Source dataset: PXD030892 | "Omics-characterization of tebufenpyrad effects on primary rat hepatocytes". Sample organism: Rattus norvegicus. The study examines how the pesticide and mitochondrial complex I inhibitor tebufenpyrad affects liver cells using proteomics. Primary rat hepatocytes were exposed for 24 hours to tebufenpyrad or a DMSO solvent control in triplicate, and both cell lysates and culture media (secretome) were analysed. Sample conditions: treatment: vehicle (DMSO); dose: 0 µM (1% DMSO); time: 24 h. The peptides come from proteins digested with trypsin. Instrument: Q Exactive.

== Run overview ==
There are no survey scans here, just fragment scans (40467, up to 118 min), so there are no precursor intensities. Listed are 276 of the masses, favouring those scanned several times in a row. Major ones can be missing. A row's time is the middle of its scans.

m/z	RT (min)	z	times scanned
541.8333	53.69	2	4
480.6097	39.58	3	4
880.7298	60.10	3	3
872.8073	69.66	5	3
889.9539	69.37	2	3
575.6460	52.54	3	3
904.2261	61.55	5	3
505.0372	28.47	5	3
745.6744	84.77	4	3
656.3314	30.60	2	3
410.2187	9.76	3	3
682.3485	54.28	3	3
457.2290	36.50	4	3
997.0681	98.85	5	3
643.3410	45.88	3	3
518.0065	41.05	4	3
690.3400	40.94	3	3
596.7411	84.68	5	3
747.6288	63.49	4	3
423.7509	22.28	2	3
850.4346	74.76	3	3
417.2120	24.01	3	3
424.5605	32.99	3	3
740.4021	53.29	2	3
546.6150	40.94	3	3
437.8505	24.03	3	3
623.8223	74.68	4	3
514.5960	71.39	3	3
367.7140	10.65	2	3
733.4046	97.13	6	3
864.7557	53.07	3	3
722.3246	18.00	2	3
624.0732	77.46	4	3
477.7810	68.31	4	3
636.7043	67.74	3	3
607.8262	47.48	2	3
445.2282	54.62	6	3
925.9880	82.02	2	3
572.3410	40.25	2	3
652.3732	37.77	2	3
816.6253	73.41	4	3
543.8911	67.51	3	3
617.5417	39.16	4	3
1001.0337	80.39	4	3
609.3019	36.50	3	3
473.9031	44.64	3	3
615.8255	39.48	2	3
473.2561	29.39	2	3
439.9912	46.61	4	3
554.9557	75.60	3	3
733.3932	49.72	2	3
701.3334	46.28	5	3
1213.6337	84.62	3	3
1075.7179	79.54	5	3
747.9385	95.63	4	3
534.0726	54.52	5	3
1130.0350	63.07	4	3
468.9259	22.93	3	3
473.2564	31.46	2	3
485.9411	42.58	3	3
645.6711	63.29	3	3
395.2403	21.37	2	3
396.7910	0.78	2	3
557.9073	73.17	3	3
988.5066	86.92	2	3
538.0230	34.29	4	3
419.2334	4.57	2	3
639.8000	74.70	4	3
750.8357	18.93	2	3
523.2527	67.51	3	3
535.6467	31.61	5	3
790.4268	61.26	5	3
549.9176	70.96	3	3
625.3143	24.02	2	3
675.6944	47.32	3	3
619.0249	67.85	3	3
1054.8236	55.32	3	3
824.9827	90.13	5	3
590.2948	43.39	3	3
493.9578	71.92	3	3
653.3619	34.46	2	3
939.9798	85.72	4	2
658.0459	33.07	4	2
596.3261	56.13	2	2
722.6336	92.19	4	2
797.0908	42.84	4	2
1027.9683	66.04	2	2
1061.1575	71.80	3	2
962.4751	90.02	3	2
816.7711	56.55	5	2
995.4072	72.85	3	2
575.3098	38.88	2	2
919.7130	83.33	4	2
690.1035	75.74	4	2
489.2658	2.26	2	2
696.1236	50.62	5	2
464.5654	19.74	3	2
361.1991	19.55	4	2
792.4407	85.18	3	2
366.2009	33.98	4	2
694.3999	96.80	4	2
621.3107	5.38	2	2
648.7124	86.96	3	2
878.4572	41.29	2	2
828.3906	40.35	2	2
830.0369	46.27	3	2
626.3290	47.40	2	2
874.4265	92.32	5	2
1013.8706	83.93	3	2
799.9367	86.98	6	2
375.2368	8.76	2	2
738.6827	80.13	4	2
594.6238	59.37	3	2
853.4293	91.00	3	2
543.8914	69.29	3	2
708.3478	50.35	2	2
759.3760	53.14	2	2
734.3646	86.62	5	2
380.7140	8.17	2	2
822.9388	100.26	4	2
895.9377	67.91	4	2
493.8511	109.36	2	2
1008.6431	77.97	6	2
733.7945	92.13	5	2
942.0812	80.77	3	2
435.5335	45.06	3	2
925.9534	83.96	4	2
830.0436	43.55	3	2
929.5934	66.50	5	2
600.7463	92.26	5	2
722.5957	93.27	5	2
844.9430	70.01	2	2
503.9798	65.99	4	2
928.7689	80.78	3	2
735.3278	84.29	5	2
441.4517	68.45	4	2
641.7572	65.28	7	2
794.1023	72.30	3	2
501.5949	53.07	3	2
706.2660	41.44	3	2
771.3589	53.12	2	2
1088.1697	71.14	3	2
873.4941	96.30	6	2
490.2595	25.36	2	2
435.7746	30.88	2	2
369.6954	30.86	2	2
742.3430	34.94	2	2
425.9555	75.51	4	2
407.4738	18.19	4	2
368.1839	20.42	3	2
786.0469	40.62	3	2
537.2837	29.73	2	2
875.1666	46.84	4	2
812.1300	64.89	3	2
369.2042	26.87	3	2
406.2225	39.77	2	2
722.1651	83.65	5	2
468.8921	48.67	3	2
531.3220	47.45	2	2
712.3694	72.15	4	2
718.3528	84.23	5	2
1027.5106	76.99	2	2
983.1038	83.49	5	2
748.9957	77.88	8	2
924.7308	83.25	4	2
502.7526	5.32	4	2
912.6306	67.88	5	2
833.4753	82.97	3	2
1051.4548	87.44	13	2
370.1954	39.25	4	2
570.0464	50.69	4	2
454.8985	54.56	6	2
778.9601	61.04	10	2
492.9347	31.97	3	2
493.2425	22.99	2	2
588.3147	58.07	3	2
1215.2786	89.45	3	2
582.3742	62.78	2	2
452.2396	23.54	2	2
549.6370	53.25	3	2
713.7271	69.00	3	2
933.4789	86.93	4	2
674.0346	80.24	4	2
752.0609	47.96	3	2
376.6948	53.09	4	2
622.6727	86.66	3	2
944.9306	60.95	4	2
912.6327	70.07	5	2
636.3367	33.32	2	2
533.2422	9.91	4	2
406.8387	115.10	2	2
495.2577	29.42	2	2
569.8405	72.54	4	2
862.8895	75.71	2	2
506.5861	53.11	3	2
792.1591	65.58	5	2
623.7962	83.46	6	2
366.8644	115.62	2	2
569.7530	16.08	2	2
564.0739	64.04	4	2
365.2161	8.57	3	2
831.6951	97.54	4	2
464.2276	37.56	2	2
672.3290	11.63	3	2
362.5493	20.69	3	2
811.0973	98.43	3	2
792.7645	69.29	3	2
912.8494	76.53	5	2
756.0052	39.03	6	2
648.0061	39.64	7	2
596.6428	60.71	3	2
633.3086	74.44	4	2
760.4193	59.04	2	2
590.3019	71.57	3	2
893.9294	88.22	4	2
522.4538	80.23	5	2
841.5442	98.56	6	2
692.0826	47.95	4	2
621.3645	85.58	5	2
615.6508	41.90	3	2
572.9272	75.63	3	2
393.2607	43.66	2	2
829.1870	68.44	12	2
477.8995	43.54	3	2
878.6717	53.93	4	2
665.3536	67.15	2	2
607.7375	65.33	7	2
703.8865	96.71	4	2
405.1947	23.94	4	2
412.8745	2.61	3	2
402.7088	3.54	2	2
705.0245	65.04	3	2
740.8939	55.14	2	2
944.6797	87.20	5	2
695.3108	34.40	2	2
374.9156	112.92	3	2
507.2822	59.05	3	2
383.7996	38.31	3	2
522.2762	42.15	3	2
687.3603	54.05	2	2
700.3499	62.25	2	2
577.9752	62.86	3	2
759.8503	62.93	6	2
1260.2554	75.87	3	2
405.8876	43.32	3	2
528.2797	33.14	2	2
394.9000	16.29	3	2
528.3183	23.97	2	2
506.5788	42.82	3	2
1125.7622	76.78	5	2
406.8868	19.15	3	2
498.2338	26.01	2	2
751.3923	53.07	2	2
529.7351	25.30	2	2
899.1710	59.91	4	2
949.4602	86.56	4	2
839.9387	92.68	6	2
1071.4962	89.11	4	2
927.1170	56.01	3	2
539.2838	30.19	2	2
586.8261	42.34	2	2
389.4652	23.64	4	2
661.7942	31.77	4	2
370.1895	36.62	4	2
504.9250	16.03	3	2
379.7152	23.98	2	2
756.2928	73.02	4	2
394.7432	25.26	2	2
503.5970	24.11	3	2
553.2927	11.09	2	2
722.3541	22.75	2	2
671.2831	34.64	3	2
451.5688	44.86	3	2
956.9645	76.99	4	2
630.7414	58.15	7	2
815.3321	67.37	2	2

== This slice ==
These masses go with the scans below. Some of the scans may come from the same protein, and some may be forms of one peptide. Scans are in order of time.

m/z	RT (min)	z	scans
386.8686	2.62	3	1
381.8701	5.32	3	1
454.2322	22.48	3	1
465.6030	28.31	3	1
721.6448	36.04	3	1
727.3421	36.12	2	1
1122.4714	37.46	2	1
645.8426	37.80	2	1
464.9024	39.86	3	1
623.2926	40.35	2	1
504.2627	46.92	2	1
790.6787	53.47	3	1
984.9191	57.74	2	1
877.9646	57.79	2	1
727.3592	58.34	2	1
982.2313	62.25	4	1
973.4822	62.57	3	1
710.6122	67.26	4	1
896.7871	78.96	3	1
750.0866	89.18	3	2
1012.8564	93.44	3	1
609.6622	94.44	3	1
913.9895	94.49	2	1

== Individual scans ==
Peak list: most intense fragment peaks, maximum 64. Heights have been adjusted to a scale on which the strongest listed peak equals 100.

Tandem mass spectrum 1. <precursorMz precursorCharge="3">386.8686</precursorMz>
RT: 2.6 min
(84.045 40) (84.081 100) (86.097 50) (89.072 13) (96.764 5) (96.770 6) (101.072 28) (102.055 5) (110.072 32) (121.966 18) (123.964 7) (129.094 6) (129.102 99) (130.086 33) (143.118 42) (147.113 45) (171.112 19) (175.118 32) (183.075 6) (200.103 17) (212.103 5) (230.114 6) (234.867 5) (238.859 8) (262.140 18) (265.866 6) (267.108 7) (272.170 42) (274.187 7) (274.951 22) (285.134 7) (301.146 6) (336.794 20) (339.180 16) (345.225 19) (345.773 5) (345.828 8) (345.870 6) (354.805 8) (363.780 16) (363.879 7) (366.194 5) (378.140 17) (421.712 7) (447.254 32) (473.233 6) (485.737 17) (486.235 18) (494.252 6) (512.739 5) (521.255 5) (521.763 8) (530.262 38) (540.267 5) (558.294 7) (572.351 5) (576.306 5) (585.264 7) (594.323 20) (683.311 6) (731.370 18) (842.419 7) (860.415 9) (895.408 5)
Assignment: VAQEHFGKDK (0.99)
Source protein: Inhibitor of carbonic anhydrase (Inhca, A0ABK0LXQ3)
Explained peaks: 84.08 is imm(K-NH3); 129.10 is y1-H2O+; 147.11 is y1+; 143.12 is a2+; 84.05 is imm(E-H2O); 530.26 is y9++; 130.09 is y1-NH3+; 110.07 is imm(H); 447.25 is y4+; 101.07 is imm(Q); 594.32 is y5+; 171.11 is b2+; 486.24 is y8-NH3++; 262.14 is y2+; 485.74 is y8-H2O++; 860.42 is y7+; 842.42 is y7-H2O+; 421.71 is y7-H2O++; 366.19 is y6++; 576.31 is y5-H2O+; 102.06 is imm(E); 521.26 is y9-H2O++

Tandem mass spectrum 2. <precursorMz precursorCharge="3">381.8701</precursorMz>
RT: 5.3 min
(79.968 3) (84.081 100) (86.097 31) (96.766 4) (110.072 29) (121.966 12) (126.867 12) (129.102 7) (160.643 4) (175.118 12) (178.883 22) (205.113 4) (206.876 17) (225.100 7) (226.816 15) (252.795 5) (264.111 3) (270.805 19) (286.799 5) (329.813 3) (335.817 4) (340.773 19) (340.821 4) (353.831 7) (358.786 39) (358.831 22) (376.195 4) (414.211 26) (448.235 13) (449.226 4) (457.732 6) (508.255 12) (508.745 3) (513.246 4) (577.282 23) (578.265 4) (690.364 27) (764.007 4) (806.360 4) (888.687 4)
Assignment: KTSHLEC(cam)IR (0.99)
Source protein: Inhibitor of carbonic anhydrase (Inhca, A0ABK0LXQ3)
Explained peaks: 84.08 is imm(K-NH3); 86.10 is imm(L/I); 110.07 is imm(H); 690.36 is y5+; 414.21 is y6++; 577.28 is y4+; 448.24 is y3+; 508.26 is y8++; 175.12 is y1+; 457.73 is y7++; 376.20 is precursor-NH3+++

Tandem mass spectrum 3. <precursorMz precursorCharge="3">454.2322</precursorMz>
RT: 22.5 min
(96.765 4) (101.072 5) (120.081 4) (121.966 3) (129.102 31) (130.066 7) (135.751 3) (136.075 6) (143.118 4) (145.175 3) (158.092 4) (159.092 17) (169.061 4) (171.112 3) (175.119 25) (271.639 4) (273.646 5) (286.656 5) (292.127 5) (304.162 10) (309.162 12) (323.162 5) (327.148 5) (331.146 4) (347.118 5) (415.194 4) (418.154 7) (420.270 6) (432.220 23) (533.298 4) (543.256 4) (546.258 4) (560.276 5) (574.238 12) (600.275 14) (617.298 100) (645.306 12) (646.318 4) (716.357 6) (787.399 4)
Assignment: VKWC(cam)AVGQQER (0.98)
Source protein: Inhibitor of carbonic anhydrase (Inhca, A0ABK0LXQ3)
Explained peaks: 617.30 is y5+; 175.12 is y1+; 432.22 is y3+; 159.09 is imm(W); 600.28 is y5-NH3+; 645.31 is b5+; 304.16 is y2+; 418.15 is WC(cam)A internal; 716.36 is y6+; 560.28 is y4+; 101.07 is imm(Q); 347.12 is WC(cam) internal; 323.16 is b5++; 143.12 is AV-CO internal; 271.64 is y4-H2O++; 415.19 is y3-NH3+; 158.09 is y1-NH3+; 543.26 is y4-NH3+; 787.40 is y7+; 171.11 is AV internal

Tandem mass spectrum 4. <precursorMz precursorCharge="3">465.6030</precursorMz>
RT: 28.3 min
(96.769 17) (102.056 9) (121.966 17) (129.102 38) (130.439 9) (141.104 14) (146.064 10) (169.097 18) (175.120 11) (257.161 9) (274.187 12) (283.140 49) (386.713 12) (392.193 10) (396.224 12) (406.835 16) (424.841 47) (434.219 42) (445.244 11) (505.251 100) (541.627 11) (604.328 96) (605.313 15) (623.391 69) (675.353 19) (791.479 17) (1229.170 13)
Assignment: KVLPAGGPAVAC(cam)VR (0.99)
Source protein: Inhibitor of carbonic anhydrase (Inhca, A0ABK0LXQ3)
Explained peaks: 505.25 is y4+; 604.33 is y5+; 623.39 is b7+; 283.14 is PAGG internal; 434.22 is y3+; 675.35 is y6+; 169.10 is PA internal; 791.48 is b9+; 141.10 is PA-CO internal; 274.19 is y2+; 386.71 is y7++; 175.12 is y1+; 257.16 is y2-NH3+

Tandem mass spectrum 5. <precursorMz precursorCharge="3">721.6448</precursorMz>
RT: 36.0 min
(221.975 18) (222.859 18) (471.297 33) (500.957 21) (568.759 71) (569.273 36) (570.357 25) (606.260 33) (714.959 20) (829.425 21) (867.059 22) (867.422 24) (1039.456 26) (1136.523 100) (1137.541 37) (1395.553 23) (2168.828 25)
Assignment: EC(cam)KEYC(cam)GVPGDGYEELTR at M+1 (0.60)
Source protein: Protein AMBP (Ambp, Q64240), if the peptide is right
Explained peaks: 1136.52 is y10+; 568.76 is y10++; 1039.46 is y9+; 867.42 is y7+

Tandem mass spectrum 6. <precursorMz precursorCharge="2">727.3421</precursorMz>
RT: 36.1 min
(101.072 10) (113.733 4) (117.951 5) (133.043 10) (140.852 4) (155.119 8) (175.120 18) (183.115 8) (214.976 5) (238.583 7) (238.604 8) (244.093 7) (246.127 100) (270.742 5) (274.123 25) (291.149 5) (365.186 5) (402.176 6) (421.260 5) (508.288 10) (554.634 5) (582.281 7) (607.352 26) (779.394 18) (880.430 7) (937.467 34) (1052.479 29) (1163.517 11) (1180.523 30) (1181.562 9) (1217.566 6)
Assignment: C(cam)LQDGTGDVSFVR (0.99)
Source protein: Inhibitor of carbonic anhydrase (Inhca, A0ABK0LXQ3)
Explained peaks: 246.13 is a2+; 937.47 is y9+; 607.35 is y5+; 274.12 is b2+; 175.12 is y1+; 779.39 is y7+; 1163.52 is y11-NH3+; 508.29 is y4+; 101.07 is imm(Q); 133.04 is a1+; 582.28 is y11-NH3++; 244.09 is QD internal; 402.18 is b3+; 421.26 is y3+

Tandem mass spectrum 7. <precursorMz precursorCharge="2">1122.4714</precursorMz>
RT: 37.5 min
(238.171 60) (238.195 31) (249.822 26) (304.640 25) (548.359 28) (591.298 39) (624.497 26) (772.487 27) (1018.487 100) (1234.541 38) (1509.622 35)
Assignment: EDSC(cam)QLNYSEGPC(cam)LGMQQK (0.60)
Source protein: Protein AMBP (Ambp, Q64240), if the peptide is right
Explained peaks: 1018.49 is y9+; 591.30 is y5+; 1234.54 is y11+

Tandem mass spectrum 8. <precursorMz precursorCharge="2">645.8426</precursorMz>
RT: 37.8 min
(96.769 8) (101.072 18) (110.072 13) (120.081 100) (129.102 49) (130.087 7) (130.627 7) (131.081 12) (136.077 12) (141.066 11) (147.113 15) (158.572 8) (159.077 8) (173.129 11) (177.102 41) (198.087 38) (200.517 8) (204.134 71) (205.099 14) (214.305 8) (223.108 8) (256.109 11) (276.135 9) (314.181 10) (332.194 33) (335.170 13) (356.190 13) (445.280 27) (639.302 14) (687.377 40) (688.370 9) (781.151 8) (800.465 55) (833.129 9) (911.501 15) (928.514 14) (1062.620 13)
Assignment: GTGFQLNQLQGK (0.99)
Source protein: Inhibitor of carbonic anhydrase (Inhca, A0ABK0LXQ3)
Explained peaks: 120.08 is imm(F); 204.13 is y2+; 800.47 is y7+; 129.10 is y1-H2O+; 177.10 is GF-CO internal; 687.38 is y6+; 198.09 is b3-H2O+; 332.19 is y3+; 445.28 is y4+; 101.07 is imm(Q); 911.50 is y8-NH3+; 147.11 is y1+; 928.51 is y8+; 205.10 is GF internal; 131.08 is a2+; 141.07 is b2-H2O+; 314.18 is y3-H2O+; 276.14 is FQ internal; 159.08 is b2+; 130.09 is y1-NH3+

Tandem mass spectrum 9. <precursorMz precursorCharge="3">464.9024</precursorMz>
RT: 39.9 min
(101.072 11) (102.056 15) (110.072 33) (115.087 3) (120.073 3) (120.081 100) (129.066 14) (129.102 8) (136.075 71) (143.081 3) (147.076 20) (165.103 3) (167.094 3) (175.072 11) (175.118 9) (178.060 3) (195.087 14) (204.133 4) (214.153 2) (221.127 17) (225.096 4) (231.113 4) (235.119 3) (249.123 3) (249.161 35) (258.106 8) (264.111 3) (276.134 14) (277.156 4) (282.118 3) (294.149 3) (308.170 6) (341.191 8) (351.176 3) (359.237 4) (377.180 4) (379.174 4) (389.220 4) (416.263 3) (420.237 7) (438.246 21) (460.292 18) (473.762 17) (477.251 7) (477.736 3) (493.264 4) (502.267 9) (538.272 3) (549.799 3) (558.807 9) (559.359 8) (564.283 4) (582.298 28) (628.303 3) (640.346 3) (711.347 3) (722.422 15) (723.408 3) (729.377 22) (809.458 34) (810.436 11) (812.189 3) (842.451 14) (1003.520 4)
Assignment: SSTFQLFGSPHGK (0.99)
Source protein: Inhibitor of carbonic anhydrase (Inhca, A0ABK0LXQ3)
Explained peaks: 120.08 is imm(F); 110.07 is imm(H); 582.30 is y6+; 729.38 is y7+; 438.25 is y4+; 147.08 is a2+; 842.45 is y8+; 175.07 is b2+; 101.07 is imm(Q); 129.10 is y1-H2O+; 341.19 is y3+; 258.11 is b3-H2O+; 477.25 is y9-NH3++; 420.24 is y4-H2O+; 377.18 is TFQ internal; 564.28 is y6-H2O+; 379.17 is GSPH internal; 204.13 is y2+; 389.22 is FQL internal; 711.35 is y7-H2O+

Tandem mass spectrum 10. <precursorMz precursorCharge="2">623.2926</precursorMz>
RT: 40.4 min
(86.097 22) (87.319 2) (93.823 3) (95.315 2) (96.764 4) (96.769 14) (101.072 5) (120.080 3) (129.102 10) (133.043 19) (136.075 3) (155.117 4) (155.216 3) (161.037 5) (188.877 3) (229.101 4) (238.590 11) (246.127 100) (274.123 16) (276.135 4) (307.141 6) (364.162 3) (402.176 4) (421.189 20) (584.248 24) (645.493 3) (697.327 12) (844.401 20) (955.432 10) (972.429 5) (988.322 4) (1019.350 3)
Assignment: C(cam)IQFIYGGC(cam)K (0.99)
Source protein: Protein AMBP (Ambp, Q64240)
Explained peaks: 246.13 is a2+; 584.25 is y5+; 86.10 is imm(L/I); 421.19 is y4+; 844.40 is y7+; 133.04 is a1+; 274.12 is b2+; 697.33 is y6+; 129.10 is y1-H2O+; 955.43 is y8-NH3+; 307.14 is y2+; 101.07 is imm(Q); 402.18 is b3+; 276.14 is QF internal; 136.08 is imm(Y); 120.08 is imm(F); 364.16 is y3+

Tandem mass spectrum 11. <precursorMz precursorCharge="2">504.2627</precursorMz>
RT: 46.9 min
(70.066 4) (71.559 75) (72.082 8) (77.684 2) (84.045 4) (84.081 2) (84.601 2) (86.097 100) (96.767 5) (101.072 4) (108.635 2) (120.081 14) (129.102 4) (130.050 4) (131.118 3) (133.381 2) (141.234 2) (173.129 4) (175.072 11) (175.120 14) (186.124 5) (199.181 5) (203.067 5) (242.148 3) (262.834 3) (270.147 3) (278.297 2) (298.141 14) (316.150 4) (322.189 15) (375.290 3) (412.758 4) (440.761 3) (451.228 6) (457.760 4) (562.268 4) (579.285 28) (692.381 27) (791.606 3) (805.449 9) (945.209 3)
Assignment: DSLLQEFR (0.99)
Source protein: Protein AMBP (Ambp, Q64240)
Explained peaks: 86.10 is imm(L/I); 579.29 is y4+; 692.38 is y5+; 322.19 is y2+; 298.14 is b3-H2O+; 175.12 is y1+; 120.08 is imm(F); 175.07 is a2+; 805.45 is y6+; 451.23 is y3+; 203.07 is b2+; 101.07 is imm(Q); 316.15 is b3+; 562.27 is y4-NH3+; 84.05 is imm(E-H2O); 242.15 is LQ internal

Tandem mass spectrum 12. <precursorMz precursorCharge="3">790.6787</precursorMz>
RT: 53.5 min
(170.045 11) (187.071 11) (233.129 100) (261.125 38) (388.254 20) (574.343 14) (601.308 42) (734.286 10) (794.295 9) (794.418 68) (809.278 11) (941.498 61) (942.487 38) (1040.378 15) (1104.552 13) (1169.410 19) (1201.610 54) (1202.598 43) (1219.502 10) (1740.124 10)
Assignment: GTDKC(cam)SC(cam)SSGEPYFGYWGALK (0.90)
Source protein: Inhibitor of carbonic anhydrase (Inhca, A0ABK0LXQ3)
Explained peaks: 233.13 is PY-CO internal; 794.42 is y7+; 941.50 is y8+; 1201.61 is y10+; 601.31 is y10++; 261.13 is PY internal; 388.25 is y4+; 1169.41 is b11+; 1040.38 is b10+; 574.34 is y5+; 1104.55 is y9+; 187.07 is GE internal; 809.28 is b7+

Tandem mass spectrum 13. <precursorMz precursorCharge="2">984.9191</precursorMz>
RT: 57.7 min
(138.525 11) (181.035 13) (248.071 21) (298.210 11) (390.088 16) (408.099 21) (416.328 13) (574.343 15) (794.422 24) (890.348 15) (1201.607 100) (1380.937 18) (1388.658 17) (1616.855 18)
Compared with scan 12, the neutral mass is about 401.19 Da lighter. Shared peaks include that scan's y5+, y7+ and y10+.
Assignment: C(cam)SC(cam)SSGEPYFGYWGALK (0.90)
Source protein: Inhibitor of carbonic anhydrase (Inhca, A0ABK0LXQ3)
Explained peaks: 1201.61 is y10+; 794.42 is y7+; 408.10 is b3+; 248.07 is b2+; 390.09 is b3-H2O+; 574.34 is y5+

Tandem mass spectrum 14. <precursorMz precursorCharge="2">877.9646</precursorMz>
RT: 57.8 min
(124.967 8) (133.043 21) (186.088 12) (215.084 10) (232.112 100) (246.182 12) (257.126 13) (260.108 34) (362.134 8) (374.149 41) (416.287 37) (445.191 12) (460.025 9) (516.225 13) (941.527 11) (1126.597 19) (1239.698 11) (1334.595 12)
Assignment: C(cam)VNAALEGYYVVAVVK (0.90)
Source protein: Inhibitor of carbonic anhydrase (Inhca, A0ABK0LXQ3)
Explained peaks: 232.11 is a2+; 374.15 is b3+; 416.29 is y4+; 260.11 is b2+; 133.04 is a1+; 516.23 is b5+; 257.13 is NAA internal; 246.18 is y2+; 186.09 is NA internal; 445.19 is b4+; 1239.70 is y11+

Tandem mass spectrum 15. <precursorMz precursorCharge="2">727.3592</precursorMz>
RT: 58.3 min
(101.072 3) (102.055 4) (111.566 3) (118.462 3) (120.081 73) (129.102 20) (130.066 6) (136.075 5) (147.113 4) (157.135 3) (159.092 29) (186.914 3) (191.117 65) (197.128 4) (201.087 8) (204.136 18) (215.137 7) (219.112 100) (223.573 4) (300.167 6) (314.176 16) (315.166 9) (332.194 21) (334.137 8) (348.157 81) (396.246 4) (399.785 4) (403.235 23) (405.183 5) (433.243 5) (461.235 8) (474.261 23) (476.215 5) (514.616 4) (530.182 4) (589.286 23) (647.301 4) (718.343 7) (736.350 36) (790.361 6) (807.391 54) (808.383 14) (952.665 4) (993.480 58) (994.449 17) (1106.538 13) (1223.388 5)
Assignment: FAELWAFDAAQGK (0.99)
Source protein: Protein AMBP (Ambp, Q64240)
Explained peaks: 219.11 is b2+; 348.16 is b3+; 120.08 is imm(F); 191.12 is a2+; 993.48 is y9+; 807.39 is y8+; 736.35 is y7+; 159.09 is imm(W); 474.26 is y5+; 403.24 is y4+; 589.29 is y6+; 332.19 is y3+; 129.10 is y1-H2O+; 204.14 is y2+; 1106.54 is y10+; 315.17 is y3-NH3+; 201.09 is AE internal; 334.14 is AFD internal; 461.24 is b4+; 718.34 is b6+; 300.17 is LW internal; 790.36 is y8-NH3+; 433.24 is a4+; 102.06 is imm(E); 147.11 is y1+; 101.07 is imm(Q)

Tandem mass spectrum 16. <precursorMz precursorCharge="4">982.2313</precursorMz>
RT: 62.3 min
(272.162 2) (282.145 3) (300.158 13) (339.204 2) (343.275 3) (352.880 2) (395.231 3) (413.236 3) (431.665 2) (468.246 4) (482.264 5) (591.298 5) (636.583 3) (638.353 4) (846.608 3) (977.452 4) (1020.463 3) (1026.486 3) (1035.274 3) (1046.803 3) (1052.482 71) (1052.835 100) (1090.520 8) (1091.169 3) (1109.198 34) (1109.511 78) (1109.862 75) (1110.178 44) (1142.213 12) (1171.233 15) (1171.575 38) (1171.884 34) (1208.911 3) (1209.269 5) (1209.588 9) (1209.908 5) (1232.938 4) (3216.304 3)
Assignment: EVALSVGIPENSIVFMADRGEC(cam)VPGDREVESTSFAR at M+2 (0.60)
Source protein: Protein AMBP (Ambp, Q64240), if the peptide is right
Explained peaks: 1052.48 is y28+++; 1171.58 is y32+++ M+1; 1109.20 is y30+++; 1171.23 is y32+++; 300.16 is b3+; 1142.21 is y31+++; 482.26 is b5-H2O+; 591.30 is y10++; 638.35 is b7-H2O+; 977.45 is precursor-NH3++++; 1026.49 is y18++; 1208.91 is y33+++; 395.23 is b4-H2O+; 282.15 is b3-H2O+; 413.24 is b4+; 272.16 is a3+

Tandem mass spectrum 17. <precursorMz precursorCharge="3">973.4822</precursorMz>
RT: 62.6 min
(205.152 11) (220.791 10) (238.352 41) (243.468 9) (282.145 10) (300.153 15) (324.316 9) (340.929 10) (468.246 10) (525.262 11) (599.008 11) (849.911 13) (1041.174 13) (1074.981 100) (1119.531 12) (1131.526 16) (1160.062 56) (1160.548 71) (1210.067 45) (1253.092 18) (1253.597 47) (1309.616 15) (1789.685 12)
Assignment: EVALSVGIPENSIVFMADRGEC(cam)VPGDR at M+1 (0.60)
Source protein: Protein AMBP (Ambp, Q64240), if the peptide is right
Explained peaks: 1074.98 is y19++; 1160.06 is y21++; 1253.60 is y23++ M+1; 1253.09 is y23++; 1131.53 is y20++; 300.15 is b3+; 1309.62 is y24++; 282.15 is b3-H2O+

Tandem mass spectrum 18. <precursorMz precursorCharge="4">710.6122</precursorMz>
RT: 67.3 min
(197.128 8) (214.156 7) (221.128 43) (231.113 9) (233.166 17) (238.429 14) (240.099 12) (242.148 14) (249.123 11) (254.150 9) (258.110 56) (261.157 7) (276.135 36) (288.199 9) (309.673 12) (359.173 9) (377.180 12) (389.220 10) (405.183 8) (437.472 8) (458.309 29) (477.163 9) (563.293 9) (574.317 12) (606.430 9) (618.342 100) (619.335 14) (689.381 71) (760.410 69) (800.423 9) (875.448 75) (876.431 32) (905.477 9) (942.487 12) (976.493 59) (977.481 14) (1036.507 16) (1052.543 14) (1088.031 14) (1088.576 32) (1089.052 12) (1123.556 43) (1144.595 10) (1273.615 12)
Assignment: SSTFQLFGSPHGKDLLFTDAAC(cam)GLLR at M+1 (0.90)
Source protein: Inhibitor of carbonic anhydrase (Inhca, A0ABK0LXQ3)
Explained peaks: 618.34 is y5+; 875.45 is y8+; 689.38 is y6+; 760.41 is y7+; 976.49 is y9+; 258.11 is b3-H2O+; 221.13 is TF-CO internal; 1123.56 is y10+; 276.14 is FQ internal; 458.31 is y4+; 242.15 is QL internal; 977.48 is y18-NH3++; 377.18 is TFQ internal; 942.49 is y17++; 309.67 is y5++; 249.12 is TF internal; 1144.60 is y21++; 389.22 is FQL internal; 359.17 is TFQ-H2O internal; 231.11 is TF-H2O internal; 288.20 is y2+; 405.18 is b4-H2O+; 214.16 is QL-CO internal

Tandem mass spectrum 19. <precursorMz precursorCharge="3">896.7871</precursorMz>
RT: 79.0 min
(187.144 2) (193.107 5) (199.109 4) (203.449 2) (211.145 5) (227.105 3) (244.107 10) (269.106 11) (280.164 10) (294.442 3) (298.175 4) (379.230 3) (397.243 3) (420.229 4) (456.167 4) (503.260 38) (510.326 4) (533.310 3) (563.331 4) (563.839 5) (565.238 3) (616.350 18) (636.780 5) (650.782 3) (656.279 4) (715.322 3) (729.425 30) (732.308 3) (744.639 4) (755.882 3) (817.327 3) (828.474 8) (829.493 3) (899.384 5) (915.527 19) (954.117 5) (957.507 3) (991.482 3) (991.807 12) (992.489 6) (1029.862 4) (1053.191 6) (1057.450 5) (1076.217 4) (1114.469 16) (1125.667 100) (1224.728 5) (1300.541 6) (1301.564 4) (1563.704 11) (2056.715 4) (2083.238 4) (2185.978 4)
Assignment: SC(cam)HASLGWSAGWYVPLSVLLPSGSR at M+1 (0.99)
Source protein: Inhibitor of carbonic anhydrase (Inhca, A0ABK0LXQ3)
Explained peaks: 1125.67 is y11+; 503.26 is y5+; 729.43 is y7+; 915.53 is y9+; 616.35 is y6+; 1114.47 is b11+; 244.11 is GW internal; 280.16 is PLS-H2O internal; 1300.54 is b12+; 211.15 is PL internal; 899.38 is b8+; 1224.73 is y12+; 1057.45 is b10+; 456.17 is b4+; 563.33 is y11++; 298.18 is PLS internal; 510.33 is PLSVL internal; 656.28 is b6+; 397.24 is VPLS internal; 650.78 is b12++; 732.31 is b13++

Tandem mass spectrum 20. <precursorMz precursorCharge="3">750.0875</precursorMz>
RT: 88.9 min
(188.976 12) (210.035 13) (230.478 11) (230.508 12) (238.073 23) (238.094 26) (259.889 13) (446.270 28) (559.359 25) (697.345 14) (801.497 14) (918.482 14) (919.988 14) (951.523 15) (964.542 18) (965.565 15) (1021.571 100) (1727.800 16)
Assignment: VPPKMDIGLYLGYELLSAIR (0.90)
Source protein: Inhibitor of carbonic anhydrase (Inhca, A0ABK0LXQ3)
Explained peaks: 1021.57 is y9+; 446.27 is y4+; 559.36 is y5+; 964.54 is y8+; 951.52 is b9+; 801.50 is y7+

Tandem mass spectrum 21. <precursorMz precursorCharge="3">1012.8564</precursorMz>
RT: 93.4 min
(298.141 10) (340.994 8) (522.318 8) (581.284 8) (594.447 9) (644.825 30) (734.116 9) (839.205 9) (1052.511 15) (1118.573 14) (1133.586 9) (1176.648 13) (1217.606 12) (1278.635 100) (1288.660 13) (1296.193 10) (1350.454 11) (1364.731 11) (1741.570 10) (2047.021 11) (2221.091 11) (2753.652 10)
Assignment: DSLLQEFREVALSVGIPENSIVFMADR at M+1 (0.60)
Source protein: Protein AMBP (Ambp, Q64240), if the peptide is right
Explained peaks: 1278.64 is y11+; 644.83 is b11++; 1052.51 is y9+; 1288.66 is b11+; 1217.61 is b10+; 2047.02 is y19+; 298.14 is b3-H2O+

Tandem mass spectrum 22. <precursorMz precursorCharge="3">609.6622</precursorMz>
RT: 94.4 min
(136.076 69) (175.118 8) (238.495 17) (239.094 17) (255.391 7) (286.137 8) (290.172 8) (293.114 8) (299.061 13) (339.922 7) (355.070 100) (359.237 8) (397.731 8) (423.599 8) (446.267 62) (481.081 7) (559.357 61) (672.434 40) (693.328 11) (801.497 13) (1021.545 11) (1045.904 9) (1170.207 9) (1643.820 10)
Relative to scan 20, this peptide measures about 421.28 Da lighter. Shared peaks include that scan's y4+, y5+ and y7+.
Assignment: MDIGLYLGYELLSAIR (0.90)
Source protein: Inhibitor of carbonic anhydrase (Inhca, A0ABK0LXQ3)
Explained peaks: 136.08 is imm(Y); 446.27 is y4+; 559.36 is y5+; 672.43 is y6+; 801.50 is y7+; 693.33 is b6+; 175.12 is y1+; 293.11 is YE internal; 359.24 is y3+; 286.14 is DIG internal

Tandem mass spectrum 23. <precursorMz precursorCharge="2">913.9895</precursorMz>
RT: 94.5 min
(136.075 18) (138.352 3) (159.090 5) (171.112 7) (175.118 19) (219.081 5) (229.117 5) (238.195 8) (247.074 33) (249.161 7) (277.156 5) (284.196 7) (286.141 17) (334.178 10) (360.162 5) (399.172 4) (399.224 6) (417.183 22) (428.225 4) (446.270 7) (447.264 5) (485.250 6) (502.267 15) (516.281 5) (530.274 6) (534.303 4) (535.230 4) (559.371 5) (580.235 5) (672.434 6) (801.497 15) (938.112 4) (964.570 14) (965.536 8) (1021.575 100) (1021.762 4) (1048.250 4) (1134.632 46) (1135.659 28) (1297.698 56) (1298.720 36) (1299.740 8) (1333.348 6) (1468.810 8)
Same neutral mass as scan 22, at another charge and at about the same time. Recurring here: scan 22's y1+, y4+, y6+ and y7+.
Assignment: MDIGLYLGYELLSAIR (0.99)
Source protein: Inhibitor of carbonic anhydrase (Inhca, A0ABK0LXQ3)
Explained peaks: 1021.58 is y9+; 1297.70 is y11+; 1134.63 is y10+; 247.07 is b2+; 417.18 is b4+; 175.12 is y1+; 136.08 is imm(Y); 286.14 is DIG internal; 502.27 is a5+; 801.50 is y7+; 334.18 is GLY internal; 284.20 is IGL internal; 249.16 is LY-CO internal; 446.27 is y4+; 171.11 is IG internal; 672.43 is y6+; 399.22 is DIGL internal; 530.27 is b5+; 229.12 is DI internal; 360.16 is b3+; 219.08 is a2+; 277.16 is LY internal; 399.17 is b4-H2O+

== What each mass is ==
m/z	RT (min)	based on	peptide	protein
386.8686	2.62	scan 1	VAQEHFGKDK	Inhca
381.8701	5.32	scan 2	KTSHLEC(cam)IR	Inhca
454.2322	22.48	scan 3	VKWC(cam)AVGQQER	Inhca
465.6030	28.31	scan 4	KVLPAGGPAVAC(cam)VR	Inhca
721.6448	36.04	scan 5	EC(cam)KEYC(cam)GVPGDGYEELTR at M+1 (uncertain)	Ambp, if the peptide is right
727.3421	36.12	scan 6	C(cam)LQDGTGDVSFVR	Inhca
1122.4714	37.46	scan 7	EDSC(cam)QLNYSEGPC(cam)LGMQQK (uncertain)	Ambp, if the peptide is right
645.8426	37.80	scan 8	GTGFQLNQLQGK	Inhca
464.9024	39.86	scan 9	SSTFQLFGSPHGK	Inhca
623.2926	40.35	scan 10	C(cam)IQFIYGGC(cam)K	Ambp
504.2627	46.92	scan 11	DSLLQEFR	Ambp
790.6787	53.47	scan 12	GTDKC(cam)SC(cam)SSGEPYFGYWGALK	Inhca
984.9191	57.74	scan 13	C(cam)SC(cam)SSGEPYFGYWGALK	Inhca
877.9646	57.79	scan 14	C(cam)VNAALEGYYVVAVVK	Inhca
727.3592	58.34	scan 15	FAELWAFDAAQGK	Ambp
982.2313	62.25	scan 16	EVALSVGIPENSIVFMADRGEC(cam)VPGDREVESTSFAR at M+2 (uncertain)	Ambp, if the peptide is right
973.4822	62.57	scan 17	EVALSVGIPENSIVFMADRGEC(cam)VPGDR at M+1 (uncertain)	Ambp, if the peptide is right
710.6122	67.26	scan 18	SSTFQLFGSPHGKDLLFTDAAC(cam)GLLR at M+1	Inhca
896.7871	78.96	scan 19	SC(cam)HASLGWSAGWYVPLSVLLPSGSR at M+1	Inhca
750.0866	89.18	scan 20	VPPKMDIGLYLGYELLSAIR	Inhca
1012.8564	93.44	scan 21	DSLLQEFREVALSVGIPENSIVFMADR at M+1 (uncertain)	Ambp, if the peptide is right
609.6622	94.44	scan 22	MDIGLYLGYELLSAIR	Inhca
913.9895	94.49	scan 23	MDIGLYLGYELLSAIR	Inhca

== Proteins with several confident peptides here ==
- Scans 1, 2, 3, 4, 6, 8, 9, 12, 13, 14, 18, 19, 20, 22 and 23: 14 peptides of Inhibitor of carbonic anhydrase (Inhca, A0ABK0LXQ3). These scans cover residues 155-177, 231-242, 244-268, 300-333, 396-451, 463-473 and 546-561 of its 808 residues.
- Scans 10, 11 and 15: 3 peptides of Protein AMBP (Ambp, Q64240). These scans cover residues 158-165 and 298-320 of its 349 residues. Scans 5, 7, 16, 17 and 21 may belong here too.